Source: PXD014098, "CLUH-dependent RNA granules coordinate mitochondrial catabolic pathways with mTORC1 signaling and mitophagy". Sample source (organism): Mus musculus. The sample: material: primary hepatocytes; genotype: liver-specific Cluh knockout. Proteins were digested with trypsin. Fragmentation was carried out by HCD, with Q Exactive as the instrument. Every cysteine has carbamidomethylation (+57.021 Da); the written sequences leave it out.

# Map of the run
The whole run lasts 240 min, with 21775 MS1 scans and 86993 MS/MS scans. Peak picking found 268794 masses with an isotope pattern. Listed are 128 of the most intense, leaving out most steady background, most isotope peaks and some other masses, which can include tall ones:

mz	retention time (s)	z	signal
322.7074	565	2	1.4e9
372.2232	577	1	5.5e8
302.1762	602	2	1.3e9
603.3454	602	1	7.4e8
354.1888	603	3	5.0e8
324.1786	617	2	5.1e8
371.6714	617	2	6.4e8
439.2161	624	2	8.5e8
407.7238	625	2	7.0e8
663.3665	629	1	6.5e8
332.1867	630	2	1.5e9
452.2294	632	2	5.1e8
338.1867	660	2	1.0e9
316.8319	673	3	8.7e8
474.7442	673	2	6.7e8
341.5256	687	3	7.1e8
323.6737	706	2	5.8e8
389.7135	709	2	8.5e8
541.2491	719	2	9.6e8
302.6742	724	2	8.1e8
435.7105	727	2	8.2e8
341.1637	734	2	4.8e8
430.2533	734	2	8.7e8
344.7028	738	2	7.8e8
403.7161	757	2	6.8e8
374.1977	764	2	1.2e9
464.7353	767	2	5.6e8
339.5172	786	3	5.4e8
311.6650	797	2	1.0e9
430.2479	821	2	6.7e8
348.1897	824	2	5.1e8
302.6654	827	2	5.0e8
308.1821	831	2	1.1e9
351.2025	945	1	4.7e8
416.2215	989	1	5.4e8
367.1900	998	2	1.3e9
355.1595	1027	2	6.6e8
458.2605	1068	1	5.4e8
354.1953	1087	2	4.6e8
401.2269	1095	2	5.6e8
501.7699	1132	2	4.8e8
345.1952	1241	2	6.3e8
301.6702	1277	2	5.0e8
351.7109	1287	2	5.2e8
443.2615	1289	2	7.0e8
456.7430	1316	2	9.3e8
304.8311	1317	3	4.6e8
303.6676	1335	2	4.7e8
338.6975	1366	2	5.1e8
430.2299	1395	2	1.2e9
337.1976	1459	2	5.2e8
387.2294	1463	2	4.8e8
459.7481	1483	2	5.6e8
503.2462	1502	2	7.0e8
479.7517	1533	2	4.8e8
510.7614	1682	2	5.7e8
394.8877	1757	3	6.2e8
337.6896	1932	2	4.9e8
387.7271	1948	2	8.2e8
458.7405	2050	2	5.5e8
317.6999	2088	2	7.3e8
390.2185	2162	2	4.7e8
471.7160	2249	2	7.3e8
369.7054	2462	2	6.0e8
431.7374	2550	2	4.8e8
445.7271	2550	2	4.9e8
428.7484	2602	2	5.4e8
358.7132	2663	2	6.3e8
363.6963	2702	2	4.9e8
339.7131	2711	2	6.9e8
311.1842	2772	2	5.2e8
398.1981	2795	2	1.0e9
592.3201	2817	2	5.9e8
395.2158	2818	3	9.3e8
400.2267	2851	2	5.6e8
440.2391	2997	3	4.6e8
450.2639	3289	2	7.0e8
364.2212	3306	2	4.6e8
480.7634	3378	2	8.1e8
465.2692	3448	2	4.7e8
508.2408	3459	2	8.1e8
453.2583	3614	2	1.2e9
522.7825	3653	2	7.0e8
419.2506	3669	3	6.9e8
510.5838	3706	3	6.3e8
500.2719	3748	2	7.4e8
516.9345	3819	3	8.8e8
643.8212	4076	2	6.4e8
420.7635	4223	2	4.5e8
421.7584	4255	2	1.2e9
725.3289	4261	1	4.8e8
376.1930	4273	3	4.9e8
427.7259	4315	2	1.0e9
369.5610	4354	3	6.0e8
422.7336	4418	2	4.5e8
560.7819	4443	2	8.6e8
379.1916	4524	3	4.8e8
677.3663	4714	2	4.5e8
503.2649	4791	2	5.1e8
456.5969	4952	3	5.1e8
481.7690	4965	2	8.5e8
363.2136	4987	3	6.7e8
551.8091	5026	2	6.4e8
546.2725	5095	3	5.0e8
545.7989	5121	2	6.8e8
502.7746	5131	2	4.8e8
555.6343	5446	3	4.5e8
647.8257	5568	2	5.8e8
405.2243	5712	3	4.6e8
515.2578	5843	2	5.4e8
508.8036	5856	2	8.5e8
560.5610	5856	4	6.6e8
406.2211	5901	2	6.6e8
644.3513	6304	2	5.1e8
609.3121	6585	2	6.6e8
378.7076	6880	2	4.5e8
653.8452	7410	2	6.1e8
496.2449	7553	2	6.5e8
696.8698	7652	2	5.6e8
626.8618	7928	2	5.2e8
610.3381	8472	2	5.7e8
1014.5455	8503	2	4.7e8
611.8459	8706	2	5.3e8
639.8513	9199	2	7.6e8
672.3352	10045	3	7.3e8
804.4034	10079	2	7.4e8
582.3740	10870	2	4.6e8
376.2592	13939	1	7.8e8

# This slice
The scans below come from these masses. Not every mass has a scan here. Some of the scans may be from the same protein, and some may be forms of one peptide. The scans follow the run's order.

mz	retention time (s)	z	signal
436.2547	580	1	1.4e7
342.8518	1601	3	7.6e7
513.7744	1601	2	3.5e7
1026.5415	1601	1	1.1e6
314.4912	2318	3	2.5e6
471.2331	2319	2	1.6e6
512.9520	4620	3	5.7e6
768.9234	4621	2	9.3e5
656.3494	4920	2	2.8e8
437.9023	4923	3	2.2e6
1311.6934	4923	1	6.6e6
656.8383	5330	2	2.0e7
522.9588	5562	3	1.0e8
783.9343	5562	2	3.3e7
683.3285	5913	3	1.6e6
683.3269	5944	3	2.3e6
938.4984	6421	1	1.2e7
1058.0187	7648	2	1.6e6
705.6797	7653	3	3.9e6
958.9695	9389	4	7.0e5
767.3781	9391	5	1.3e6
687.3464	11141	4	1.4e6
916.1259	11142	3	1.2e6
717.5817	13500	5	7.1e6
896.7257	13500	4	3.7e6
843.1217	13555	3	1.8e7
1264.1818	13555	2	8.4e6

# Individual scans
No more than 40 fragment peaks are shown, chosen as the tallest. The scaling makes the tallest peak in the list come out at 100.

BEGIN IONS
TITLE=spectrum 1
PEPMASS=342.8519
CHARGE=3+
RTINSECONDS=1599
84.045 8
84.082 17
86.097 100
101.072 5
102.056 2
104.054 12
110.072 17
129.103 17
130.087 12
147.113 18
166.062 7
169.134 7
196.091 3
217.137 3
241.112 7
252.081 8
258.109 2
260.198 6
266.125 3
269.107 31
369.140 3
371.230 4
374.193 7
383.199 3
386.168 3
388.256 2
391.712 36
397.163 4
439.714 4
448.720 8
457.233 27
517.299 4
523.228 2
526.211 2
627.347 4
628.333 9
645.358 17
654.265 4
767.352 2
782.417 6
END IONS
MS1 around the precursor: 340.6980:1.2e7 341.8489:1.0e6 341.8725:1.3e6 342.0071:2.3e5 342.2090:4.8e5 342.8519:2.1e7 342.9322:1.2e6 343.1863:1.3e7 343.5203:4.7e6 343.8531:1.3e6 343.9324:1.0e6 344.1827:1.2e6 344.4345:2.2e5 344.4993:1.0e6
Matches:
1. LMHQEQLK - 99%
Annotated peaks:
* 84.045 = imm(E-H2O)
* 84.082 = imm(K-NH3)
* 86.097 = imm(L/I)
* 101.072 = imm(Q)
* 102.056 = imm(E)
* 104.054 = imm(M)
* 110.072 = imm(H)
* 129.103 = y1-H2O
* 130.087 = y1-NH3
* 147.113 = y1
* 217.137 = a2
* 241.112 = int. MH-CO
* 258.109 = int. QE
* 260.198 = y2
* 266.125 = int. HQ
* 269.107 = int. MH
* 371.230 = y3-NH3
* 383.199 = y6-NH3 2+
* 386.168 = int. QEQ
* 388.256 = y3
* 391.712 = y6 2+
* 397.163 = int. MHQ
* 448.720 = y7-NH3 2+
* 457.233 = y7 2+
* 517.299 = y4
* 523.228 = int. HQEQ
* 526.211 = int. MHQE
* 627.347 = y5-H2O
* 628.333 = y5-NH3
* 645.358 = y5
* 767.352 = b6
* 782.417 = y6

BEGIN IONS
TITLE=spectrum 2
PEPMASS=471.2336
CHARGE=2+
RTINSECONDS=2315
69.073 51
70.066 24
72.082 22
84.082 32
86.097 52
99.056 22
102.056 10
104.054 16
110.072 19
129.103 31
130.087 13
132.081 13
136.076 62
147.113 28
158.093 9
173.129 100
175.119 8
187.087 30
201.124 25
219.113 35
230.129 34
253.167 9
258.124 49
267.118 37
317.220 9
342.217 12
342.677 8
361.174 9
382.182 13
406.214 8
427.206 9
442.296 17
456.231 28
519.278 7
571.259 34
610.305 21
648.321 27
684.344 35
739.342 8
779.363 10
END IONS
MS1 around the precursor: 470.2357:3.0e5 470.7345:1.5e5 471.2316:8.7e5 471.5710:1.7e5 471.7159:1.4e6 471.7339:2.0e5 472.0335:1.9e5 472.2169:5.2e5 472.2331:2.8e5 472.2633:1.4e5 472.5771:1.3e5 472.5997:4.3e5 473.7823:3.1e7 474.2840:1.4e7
Matches:
1. AWLDGHSR - 95%
Annotated peaks:
* 86.097 = imm(L/I)
* 110.072 = imm(H)
* 158.093 = y1-NH3
* 175.119 = y1
* 230.129 = a2
* 258.124 = b2
* 342.677 = y6 2+
* 382.182 = y3-NH3
* 427.206 = y7-NH3 2+
* 456.231 = y4
* 571.259 = y5
* 684.344 = y6
Likely also present: YMESDGIK (2+, m/z 471.72): y1 147.113, y3 317.220, y5 519.278, y6 648.321, y7 779.363

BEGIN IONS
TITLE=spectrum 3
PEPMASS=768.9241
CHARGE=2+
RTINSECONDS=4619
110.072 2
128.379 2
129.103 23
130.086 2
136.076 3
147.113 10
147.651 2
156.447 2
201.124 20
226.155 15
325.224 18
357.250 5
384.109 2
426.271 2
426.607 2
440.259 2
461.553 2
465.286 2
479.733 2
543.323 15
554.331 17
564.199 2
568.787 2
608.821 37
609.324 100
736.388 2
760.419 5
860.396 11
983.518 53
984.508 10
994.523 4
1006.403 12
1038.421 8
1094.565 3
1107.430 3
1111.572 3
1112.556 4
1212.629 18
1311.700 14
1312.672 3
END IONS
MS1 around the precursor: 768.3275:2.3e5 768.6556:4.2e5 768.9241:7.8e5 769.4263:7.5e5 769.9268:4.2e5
Matches:
1. PKVTQPEVDTPLGR - 90%
Annotated peaks:
* 226.155 = b2
* 325.224 = b3
* 426.271 = b4
* 440.259 = b8 2+
* 543.323 = y5
* 554.331 = b5
* 760.419 = p-NH3 2+
* 983.518 = y9
* 994.523 = b9
* 1094.565 = y10-NH3
* 1111.572 = y10
* 1212.629 = y11
* 1311.700 = y12

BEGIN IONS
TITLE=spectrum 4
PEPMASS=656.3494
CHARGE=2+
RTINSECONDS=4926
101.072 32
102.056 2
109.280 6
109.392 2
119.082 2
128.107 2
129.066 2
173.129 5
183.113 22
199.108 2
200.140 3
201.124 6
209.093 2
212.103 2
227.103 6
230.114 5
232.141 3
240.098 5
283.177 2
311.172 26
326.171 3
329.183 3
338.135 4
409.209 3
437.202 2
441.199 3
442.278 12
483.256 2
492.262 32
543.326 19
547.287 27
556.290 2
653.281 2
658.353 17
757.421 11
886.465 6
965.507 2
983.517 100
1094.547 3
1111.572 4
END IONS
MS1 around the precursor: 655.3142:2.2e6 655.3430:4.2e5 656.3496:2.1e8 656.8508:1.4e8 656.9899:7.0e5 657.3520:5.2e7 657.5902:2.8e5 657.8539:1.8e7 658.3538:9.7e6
Compared with scan 3, the neutral mass is about 225.15 Da lighter. The peaks in common include that scan's y5, y9 and y10. Moved by the same mass: that scan's b4 to 201.124 (b2 here), b5 to 329.183 (b3 here).
Matches:
1. VTQPEVDTPLGR - 99%
Annotated peaks:
* 101.072 = imm(Q)
* 102.056 = imm(E)
* 173.129 = a2
* 183.113 = b2-H2O
* 199.108 = int. TP
* 201.124 = b2
* 209.093 = int. PE-H2O
* 212.103 = int. TQ-H2O
* 227.103 = int. PE
* 230.114 = int. TQ
* 232.141 = y2
* 311.172 = b3-H2O
* 326.171 = int. PEV
* 329.183 = b3
* 409.209 = b4-NH3
* 441.199 = int. PEVD
* 442.278 = y4
* 483.256 = y9-H2O 2+
* 492.262 = y9 2+
* 543.326 = y5
* 547.287 = y10-H2O 2+
* 556.290 = y10 2+
* 658.353 = y6
* 757.421 = y7
* 886.465 = y8
* 965.507 = y9-H2O
* 983.517 = y9
* 1094.547 = y10-NH3
* 1111.572 = y10

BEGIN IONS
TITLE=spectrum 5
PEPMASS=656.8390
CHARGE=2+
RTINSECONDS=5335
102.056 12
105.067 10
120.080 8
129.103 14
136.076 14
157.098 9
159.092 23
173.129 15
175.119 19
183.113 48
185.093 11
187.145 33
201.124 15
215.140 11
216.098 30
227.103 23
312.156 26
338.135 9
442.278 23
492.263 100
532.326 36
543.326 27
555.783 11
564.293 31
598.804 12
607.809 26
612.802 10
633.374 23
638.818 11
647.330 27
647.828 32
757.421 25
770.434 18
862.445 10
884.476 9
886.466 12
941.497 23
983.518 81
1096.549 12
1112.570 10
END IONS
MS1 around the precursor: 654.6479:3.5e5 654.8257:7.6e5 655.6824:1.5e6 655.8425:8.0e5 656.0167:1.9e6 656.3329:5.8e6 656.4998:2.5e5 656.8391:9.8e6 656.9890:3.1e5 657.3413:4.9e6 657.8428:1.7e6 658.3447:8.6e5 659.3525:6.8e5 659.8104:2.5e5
Compared with scan 4, the neutral mass is about 0.98 Da heavier. Shared peaks include that scan's b2, y4, y5, y7, y8, y9 and y9 2+. Moved by the same mass: scan 4's y10 to 1112.570.
Matches:
1. VTQ(deam)PEVDTPLGR - 99%
Annotated peaks:
* 102.056 = imm(E)
* 173.129 = a2
* 175.119 = y1
* 183.113 = b2-H2O
* 201.124 = b2
* 227.103 = int. Q(deam)P
* 312.156 = b3-H2O
* 442.278 = y4
* 492.263 = y9 2+
* 543.326 = y5
* 757.421 = y7
* 886.466 = y8
* 983.518 = y9
* 1112.570 = y10

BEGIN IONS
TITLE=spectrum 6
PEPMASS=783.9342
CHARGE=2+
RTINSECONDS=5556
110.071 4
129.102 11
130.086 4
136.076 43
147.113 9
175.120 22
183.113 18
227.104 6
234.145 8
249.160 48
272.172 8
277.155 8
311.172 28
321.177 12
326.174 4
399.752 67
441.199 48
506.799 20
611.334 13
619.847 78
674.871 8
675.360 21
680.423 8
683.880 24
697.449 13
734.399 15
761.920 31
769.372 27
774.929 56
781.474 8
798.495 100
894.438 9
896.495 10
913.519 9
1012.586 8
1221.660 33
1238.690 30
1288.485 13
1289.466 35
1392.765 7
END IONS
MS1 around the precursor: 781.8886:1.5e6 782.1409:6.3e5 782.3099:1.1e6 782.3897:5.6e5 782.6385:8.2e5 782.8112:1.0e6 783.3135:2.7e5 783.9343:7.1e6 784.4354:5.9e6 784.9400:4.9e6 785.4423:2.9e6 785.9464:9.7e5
Against scan 4, this peptide measures about 255.17 Da heavier. Shifted by that mass: that scan's y4 to 697.449 (y6 here), y5 to 798.495 (y7 here), y6 to 913.519 (y8 here), y7 to 1012.586 (y9 here), y9 to 1238.690 (y11 here).
Matches:
1. VTQPEVDTPLGRVR - 99%
Annotated peaks:
* 175.120 = y1
* 183.113 = b2-H2O
* 227.104 = int. PE
* 311.172 = b3-H2O
* 326.174 = int. PEV
* 399.752 = y7 2+
* 441.199 = int. PEVD
* 506.799 = y9 2+
* 611.334 = y11-NH3 2+
* 619.847 = y11 2+
* 674.871 = y12-H2O 2+
* 675.360 = y12-NH3 2+
* 680.423 = y6-NH3
* 683.880 = y12 2+
* 697.449 = y6
* 734.399 = y13 2+
* 769.372 = b7
* 774.929 = p-H2O 2+
* 781.474 = y7-NH3
* 798.495 = y7
* 896.495 = y8-NH3
* 913.519 = y8
* 1012.586 = y9
* 1221.660 = y11-NH3
* 1238.690 = y11

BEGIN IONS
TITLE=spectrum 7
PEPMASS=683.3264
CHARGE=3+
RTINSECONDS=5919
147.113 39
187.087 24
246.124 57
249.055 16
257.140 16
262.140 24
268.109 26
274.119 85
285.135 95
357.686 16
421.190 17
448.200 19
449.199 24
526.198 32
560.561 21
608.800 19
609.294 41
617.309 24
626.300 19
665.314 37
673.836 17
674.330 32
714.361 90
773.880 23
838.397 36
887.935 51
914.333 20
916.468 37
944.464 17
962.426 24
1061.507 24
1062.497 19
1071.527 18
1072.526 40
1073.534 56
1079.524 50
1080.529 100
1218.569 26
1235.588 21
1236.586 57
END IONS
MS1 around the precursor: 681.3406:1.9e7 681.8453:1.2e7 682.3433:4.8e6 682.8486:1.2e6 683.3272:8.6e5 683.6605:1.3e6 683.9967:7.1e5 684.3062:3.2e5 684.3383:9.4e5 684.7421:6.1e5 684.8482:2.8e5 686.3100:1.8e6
Matches:
1. SWVEENRASFQPPVCNK - 90%
Annotated peaks:
* 147.113 = y1
* 246.124 = a2
* 274.119 = b2
* 357.686 = y6 2+
* 421.190 = y3
* 617.309 = y5
* 714.361 = y6
* 773.880 = y13 2+
* 838.397 = y14 2+
* 887.935 = y15 2+

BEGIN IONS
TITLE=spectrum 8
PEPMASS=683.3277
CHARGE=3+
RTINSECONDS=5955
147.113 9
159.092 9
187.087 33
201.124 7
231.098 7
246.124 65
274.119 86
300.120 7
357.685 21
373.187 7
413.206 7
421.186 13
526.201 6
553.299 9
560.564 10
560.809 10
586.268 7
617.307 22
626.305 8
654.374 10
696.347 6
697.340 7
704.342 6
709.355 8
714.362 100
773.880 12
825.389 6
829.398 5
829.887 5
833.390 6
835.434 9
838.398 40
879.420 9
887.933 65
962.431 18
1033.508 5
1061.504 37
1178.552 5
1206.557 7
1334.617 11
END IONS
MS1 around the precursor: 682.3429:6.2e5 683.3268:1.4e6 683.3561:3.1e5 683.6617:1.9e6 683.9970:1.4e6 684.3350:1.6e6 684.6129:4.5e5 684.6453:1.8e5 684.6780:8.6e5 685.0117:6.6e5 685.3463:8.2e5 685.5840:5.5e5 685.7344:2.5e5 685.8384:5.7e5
Same precursor as scan 7. Shared peaks include that scan's y1, y3, y5, y6, y6 2+, y13 2+, y14 2+ and y15 2+.
Matches:
1. SWVEENRASFQPPVCNK - 99%
Annotated peaks:
* 147.113 = y1
* 159.092 = imm(W)
* 246.124 = a2
* 274.119 = b2
* 357.685 = y6 2+
* 373.187 = b3
* 413.206 = y7-NH3 2+
* 421.186 = y3
* 617.307 = y5
* 697.340 = y6-NH3
* 709.355 = y12 2+
* 714.362 = y6
* 773.880 = y13 2+
* 825.389 = y7-NH3
* 829.398 = y14-H2O 2+
* 829.887 = y14-NH3 2+
* 838.398 = y14 2+
* 879.420 = y15-NH3 2+
* 887.933 = y15 2+
* 1206.557 = b10
* 1334.617 = b11

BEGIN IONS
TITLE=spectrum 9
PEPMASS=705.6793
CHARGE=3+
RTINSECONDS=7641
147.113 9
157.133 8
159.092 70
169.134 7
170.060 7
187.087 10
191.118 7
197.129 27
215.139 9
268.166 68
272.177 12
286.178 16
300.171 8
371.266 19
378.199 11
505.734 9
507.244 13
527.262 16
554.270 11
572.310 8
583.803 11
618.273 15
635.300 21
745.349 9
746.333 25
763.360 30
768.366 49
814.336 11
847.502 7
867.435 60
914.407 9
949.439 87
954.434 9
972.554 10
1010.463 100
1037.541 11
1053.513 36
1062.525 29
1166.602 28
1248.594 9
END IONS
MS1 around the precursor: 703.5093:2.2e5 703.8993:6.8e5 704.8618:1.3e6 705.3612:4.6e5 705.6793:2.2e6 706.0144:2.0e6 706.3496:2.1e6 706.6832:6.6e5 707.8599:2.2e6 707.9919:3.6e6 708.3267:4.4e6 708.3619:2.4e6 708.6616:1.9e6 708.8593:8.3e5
Matches:
1. GPRQDVDVWLWQQEGSSK - 99%
Annotated peaks:
* 147.113 = y1
* 159.092 = imm(W)
* 272.177 = int. WL-CO
* 300.171 = int. WL
* 378.199 = y4
* 507.244 = y5
* 527.262 = b9 2+
* 554.270 = b5
* 583.803 = b10 2+
* 618.273 = y6-NH3
* 635.300 = y6
* 745.349 = y7-H2O
* 746.333 = y7-NH3
* 763.360 = y7
* 768.366 = b7
* 867.435 = b8
* 949.439 = y8
* 1053.513 = b9
* 1062.525 = y9
* 1166.602 = b10
* 1248.594 = y10

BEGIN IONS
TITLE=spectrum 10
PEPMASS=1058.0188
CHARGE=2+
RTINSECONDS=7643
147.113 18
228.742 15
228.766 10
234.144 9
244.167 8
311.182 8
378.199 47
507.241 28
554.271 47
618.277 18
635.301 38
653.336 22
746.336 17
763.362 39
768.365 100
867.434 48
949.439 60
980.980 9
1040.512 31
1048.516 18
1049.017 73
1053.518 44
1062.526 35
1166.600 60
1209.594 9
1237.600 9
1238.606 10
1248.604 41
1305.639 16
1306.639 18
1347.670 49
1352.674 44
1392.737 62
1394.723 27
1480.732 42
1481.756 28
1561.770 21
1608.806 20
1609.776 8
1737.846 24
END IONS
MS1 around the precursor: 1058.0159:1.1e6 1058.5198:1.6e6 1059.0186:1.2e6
The same neutral mass as scan 9, in a different charge state and at about the same time. Shared peaks include scan 9's y1, y4, y5, y6, y7, y8, y9 and y10.
Matches:
1. GPRQDVDVWLWQQEGSSK - 99%
Annotated peaks:
* 147.113 = y1
* 234.144 = y2
* 311.182 = b3
* 378.199 = y4
* 507.241 = y5
* 554.271 = b5
* 618.277 = y6-NH3
* 635.301 = y6
* 653.336 = b6
* 746.336 = y7-NH3
* 763.362 = y7
* 768.365 = b7
* 867.434 = b8
* 949.439 = y8
* 980.980 = y16 2+
* 1049.017 = p-H2O 2+
* 1053.518 = b9
* 1062.526 = y9
* 1166.600 = b10
* 1248.604 = y10
* 1347.670 = y11
* 1352.674 = b11
* 1480.732 = b12
* 1561.770 = y13
* 1608.806 = b13
* 1737.846 = b14

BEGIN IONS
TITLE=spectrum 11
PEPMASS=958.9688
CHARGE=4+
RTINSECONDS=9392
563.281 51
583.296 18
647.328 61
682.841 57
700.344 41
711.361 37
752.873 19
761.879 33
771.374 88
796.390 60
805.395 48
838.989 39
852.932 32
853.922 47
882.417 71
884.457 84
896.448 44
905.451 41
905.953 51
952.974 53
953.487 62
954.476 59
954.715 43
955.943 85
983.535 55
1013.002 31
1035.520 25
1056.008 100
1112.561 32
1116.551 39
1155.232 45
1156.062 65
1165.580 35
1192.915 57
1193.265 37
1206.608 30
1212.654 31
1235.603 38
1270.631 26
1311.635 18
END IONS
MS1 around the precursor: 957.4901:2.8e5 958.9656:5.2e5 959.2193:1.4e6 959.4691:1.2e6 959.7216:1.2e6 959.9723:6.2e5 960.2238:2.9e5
Matches:
1. AWLDGHSRELQAGTSLSLFGDSYETQVIAHGQGSSK - 99%
Annotated peaks:
* 563.281 = y6
* 583.296 = b10 2+
* 647.328 = b11 2+
* 682.841 = b12 2+
* 700.344 = y7
* 711.361 = b13 2+
* 752.873 = y14 2+
* 761.879 = b14 2+
* 771.374 = y8
* 796.390 = y15 2+
* 805.395 = b15 2+
* 852.932 = b16-H2O 2+
* 882.417 = y17 2+
* 884.457 = y9
* 896.448 = b17-H2O 2+
* 905.451 = b17 2+
* 905.953 = b17 2+ isotope
* 952.974 = b18-H2O 2+
* 953.487 = b18-NH3 2+
* 954.476 = p-H2O 4+
* 954.715 = p-NH3 4+
* 955.943 = y18 2+
* 983.535 = y10
* 1035.520 = b19 2+
* 1056.008 = y20 2+
* 1112.561 = y21 2+
* 1116.551 = y32 3+
* 1156.062 = y22 2+
* 1165.580 = b10
* 1206.608 = y23 2+
* 1212.654 = y12
* 1270.631 = y25 2+

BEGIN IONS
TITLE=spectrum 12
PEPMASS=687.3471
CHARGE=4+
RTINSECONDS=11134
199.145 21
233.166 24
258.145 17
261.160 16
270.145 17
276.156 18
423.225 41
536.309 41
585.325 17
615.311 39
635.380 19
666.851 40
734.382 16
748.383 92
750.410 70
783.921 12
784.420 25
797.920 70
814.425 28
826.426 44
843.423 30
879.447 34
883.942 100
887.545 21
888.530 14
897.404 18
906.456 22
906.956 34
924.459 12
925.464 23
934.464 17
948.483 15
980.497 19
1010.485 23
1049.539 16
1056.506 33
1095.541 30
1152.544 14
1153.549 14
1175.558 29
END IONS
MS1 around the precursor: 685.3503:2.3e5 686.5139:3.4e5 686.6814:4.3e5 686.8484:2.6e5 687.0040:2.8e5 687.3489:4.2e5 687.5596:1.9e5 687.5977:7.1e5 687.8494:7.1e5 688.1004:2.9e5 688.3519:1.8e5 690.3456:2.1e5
Matches:
1. RLESELDGLRYYVGDTEDVLFEK - 99%
Annotated peaks:
* 233.166 = int. LF-CO
* 258.145 = y2-H2O
* 261.160 = int. LF
* 276.156 = y2
* 423.225 = y3
* 536.309 = y4
* 585.325 = b10 2+
* 615.311 = b5
* 635.380 = y5
* 666.851 = b11 2+
* 748.383 = b12 2+
* 750.410 = y6
* 797.920 = b13 2+
* 826.426 = b14 2+
* 843.423 = b7
* 879.447 = y7
* 883.942 = b15 2+
* 925.464 = b16-H2O 2+
* 934.464 = b16 2+
* 980.497 = y8
* 1056.506 = b18 2+
* 1152.544 = y10
* 1153.549 = y10 isotope

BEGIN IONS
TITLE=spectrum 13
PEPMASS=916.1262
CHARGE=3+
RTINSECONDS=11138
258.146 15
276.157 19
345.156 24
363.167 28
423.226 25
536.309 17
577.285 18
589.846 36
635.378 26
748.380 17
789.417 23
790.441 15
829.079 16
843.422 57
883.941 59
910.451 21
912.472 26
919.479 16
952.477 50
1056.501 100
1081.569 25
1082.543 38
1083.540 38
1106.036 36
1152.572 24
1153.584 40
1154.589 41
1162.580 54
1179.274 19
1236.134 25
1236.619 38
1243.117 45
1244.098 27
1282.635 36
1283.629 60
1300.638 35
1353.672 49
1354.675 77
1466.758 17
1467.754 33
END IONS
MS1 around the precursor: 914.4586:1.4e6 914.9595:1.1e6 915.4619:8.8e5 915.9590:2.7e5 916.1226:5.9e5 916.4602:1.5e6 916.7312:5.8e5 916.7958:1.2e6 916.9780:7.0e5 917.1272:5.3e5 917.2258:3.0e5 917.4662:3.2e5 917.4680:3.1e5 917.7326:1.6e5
The same neutral mass as scan 12, at another charge and at about the same time. Recurring here: scan 12's b7, b12 2+, b15 2+, b18 2+, y2, y3, y4 and y5.
Matches:
1. RLESELDGLRYYVGDTEDVLFEK - 90%
Annotated peaks:
* 258.146 = y2-H2O
* 276.157 = y2
* 423.226 = y3
* 536.309 = y4
* 635.378 = y5
* 748.380 = b12 2+
* 843.422 = b7
* 883.941 = b15 2+
* 910.451 = p-NH3 3+
* 952.477 = y16 2+
* 1056.501 = b18 2+
* 1106.036 = b19 2+
* 1162.580 = b20 2+
* 1300.638 = b22 2+

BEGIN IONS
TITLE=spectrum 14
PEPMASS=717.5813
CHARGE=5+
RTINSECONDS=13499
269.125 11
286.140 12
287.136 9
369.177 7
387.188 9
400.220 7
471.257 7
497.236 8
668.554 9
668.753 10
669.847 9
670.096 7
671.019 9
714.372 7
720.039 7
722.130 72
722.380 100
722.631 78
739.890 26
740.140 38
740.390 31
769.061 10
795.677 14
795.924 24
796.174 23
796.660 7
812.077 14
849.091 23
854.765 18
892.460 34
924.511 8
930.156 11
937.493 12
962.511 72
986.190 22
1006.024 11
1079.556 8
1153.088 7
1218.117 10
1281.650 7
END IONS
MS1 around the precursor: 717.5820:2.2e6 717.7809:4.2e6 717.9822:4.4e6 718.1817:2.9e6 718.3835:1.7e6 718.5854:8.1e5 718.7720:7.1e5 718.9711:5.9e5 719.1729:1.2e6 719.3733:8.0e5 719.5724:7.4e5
Matches:
1. DLGTQLAPIIQEFFHSEQYRTGKPNPDQLLK - 90%
Annotated peaks:
* 269.125 = int. GTQ-H2O
* 286.140 = b3
* 287.136 = int. GTQ
* 369.177 = b4-H2O
* 387.188 = b4
* 400.220 = int. LGTQ
* 497.236 = b5-H2O
* 671.019 = y17 3+
* 720.039 = y18 3+
* 769.061 = y19 3+
* 812.077 = y20 3+
* 854.765 = y21 3+
* 892.460 = y22 3+
* 924.511 = y8
* 930.156 = y23 3+
* 937.493 = y16 2+
* 962.511 = y24 3+
* 986.190 = y25 3+
* 1006.024 = y17 2+
* 1079.556 = y18 2+
* 1153.088 = y19 2+
* 1281.650 = y21 2+

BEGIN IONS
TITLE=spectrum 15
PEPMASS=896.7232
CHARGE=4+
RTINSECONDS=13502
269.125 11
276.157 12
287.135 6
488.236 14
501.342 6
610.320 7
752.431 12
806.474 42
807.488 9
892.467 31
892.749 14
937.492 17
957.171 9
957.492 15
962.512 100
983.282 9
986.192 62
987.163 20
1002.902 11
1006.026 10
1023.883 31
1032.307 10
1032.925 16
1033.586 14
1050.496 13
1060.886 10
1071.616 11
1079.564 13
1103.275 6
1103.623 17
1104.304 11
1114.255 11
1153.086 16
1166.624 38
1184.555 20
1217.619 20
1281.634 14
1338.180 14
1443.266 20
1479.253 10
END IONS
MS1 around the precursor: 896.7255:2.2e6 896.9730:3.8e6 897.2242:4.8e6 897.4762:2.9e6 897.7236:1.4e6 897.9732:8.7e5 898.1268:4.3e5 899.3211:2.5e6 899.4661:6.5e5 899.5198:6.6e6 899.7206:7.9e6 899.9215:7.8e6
The same neutral mass as scan 14, in a different charge state and at about the same time. The peaks in common include that scan's y16 2+, y17 2+, y18 2+, y19 2+, y21 2+, y22 3+, y24 3+ and y25 3+.
Matches:
1. DLGTQLAPIIQEFFHSEQYRTGKPNPDQLLK - 90%
Annotated peaks:
* 269.125 = int. GTQ-H2O
* 287.135 = int. GTQ
* 501.342 = y4
* 610.320 = b6-H2O
* 892.467 = y22 3+
* 937.492 = y16 2+
* 962.512 = y24 3+
* 986.192 = y25 3+
* 1006.026 = y17 2+
* 1023.883 = y26 3+
* 1079.564 = y18 2+
* 1153.086 = y19 2+
* 1217.619 = y20 2+
* 1281.634 = y21 2+
* 1338.180 = y22 2+
* 1443.266 = y24 2+

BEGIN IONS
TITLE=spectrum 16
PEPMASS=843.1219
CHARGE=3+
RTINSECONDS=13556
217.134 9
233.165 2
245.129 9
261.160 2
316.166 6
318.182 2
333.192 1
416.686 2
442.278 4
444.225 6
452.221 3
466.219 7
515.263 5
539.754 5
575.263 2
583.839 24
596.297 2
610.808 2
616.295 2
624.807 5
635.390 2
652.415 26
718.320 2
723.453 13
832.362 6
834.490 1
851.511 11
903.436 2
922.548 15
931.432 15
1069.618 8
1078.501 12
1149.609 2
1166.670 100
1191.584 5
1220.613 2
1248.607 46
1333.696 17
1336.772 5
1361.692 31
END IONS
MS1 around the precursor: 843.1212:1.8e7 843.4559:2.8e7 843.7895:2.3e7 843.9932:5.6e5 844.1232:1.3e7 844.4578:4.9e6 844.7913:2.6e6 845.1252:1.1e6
Matches:
1. DTDRMVNVFLGIPFAQAPLGPLR - 99%
Annotated peaks:
* 217.134 = int. PF-CO
* 233.165 = int. FL-CO
* 245.129 = int. PF
* 261.160 = int. FL
* 316.166 = int. PFA
* 318.182 = int. FLG
* 416.686 = b7 2+
* 442.278 = y4
* 444.225 = int. MVNV
* 466.219 = b8 2+
* 515.263 = int. PFAQA
* 539.754 = b9 2+
* 583.839 = y11 2+
* 596.297 = b10 2+
* 616.295 = b11-NH3 2+
* 624.807 = b11 2+
* 635.390 = y6-NH3
* 652.415 = y6
* 718.320 = b6
* 723.453 = y7
* 832.362 = b7
* 834.490 = y8-NH3
* 851.511 = y8
* 903.436 = a8
* 922.548 = y9
* 931.432 = b8
* 1069.618 = y10
* 1078.501 = b9
* 1166.670 = y11
* 1191.584 = b10
* 1220.613 = a11
* 1248.607 = b11
* 1333.696 = a12
* 1336.772 = y13
* 1361.692 = b12

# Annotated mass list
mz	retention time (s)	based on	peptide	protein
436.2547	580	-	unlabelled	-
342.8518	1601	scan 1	LMHQEQLK	Haao
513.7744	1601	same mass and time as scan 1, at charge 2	LMHQEQLK	Haao
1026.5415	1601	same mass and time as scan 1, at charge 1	LMHQEQLK	Haao
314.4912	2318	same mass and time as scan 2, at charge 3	AWLDGHSR	Haao
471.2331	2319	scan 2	AWLDGHSR	Haao
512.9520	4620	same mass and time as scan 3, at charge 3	PKVTQPEVDTPLGR	Ces3a
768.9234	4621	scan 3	PKVTQPEVDTPLGR	Ces3a
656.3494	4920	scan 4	VTQPEVDTPLGR	Ces3a
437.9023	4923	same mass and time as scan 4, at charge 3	VTQPEVDTPLGR	Ces3a
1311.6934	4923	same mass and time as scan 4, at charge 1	VTQPEVDTPLGR	Ces3a
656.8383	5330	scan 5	VTQ(deam)PEVDTPLGR	Ces3a
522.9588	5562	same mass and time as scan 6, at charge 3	VTQPEVDTPLGRVR	Ces3a
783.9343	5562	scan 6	VTQPEVDTPLGRVR	Ces3a
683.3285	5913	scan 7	SWVEENRASFQPPVCNK	Haao
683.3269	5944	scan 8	SWVEENRASFQPPVCNK	Haao
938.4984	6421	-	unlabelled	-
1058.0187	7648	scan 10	GPRQDVDVWLWQQEGSSK	Haao
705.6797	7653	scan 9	GPRQDVDVWLWQQEGSSK	Haao
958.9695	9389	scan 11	AWLDGHSRELQAGTSLSLFGDSYETQVIAHGQGSSK	Haao
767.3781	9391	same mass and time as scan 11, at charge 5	AWLDGHSRELQAGTSLSLFGDSYETQVIAHGQGSSK	Haao
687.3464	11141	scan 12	RLESELDGLRYYVGDTEDVLFEK	Haao
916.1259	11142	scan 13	RLESELDGLRYYVGDTEDVLFEK	Haao
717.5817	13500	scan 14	DLGTQLAPIIQEFFHSEQYRTGKPNPDQLLK	Haao
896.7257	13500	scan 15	DLGTQLAPIIQEFFHSEQYRTGKPNPDQLLK	Haao
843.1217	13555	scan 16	DTDRMVNVFLGIPFAQAPLGPLR	Ces3a
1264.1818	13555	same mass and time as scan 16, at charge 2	DTDRMVNVFLGIPFAQAPLGPLR	Ces3a

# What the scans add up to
- Scans 1, 2, 7, 8, 9, 10, 11, 12, 13, 14 and 15: 7 peptides of 3-hydroxyanthranilate 3,4-dioxygenase (Haao, Q78JT3). These scans cover residues 9-33, 108-130, 136-166 and 185-238 of its 286 residues.
- Scans 3, 4, 5, 6 and 16: 4 peptides of Carboxylesterase 3A (Ces3a, Q63880). These scans cover residues 32-47 and 55-77 of its 571 residues.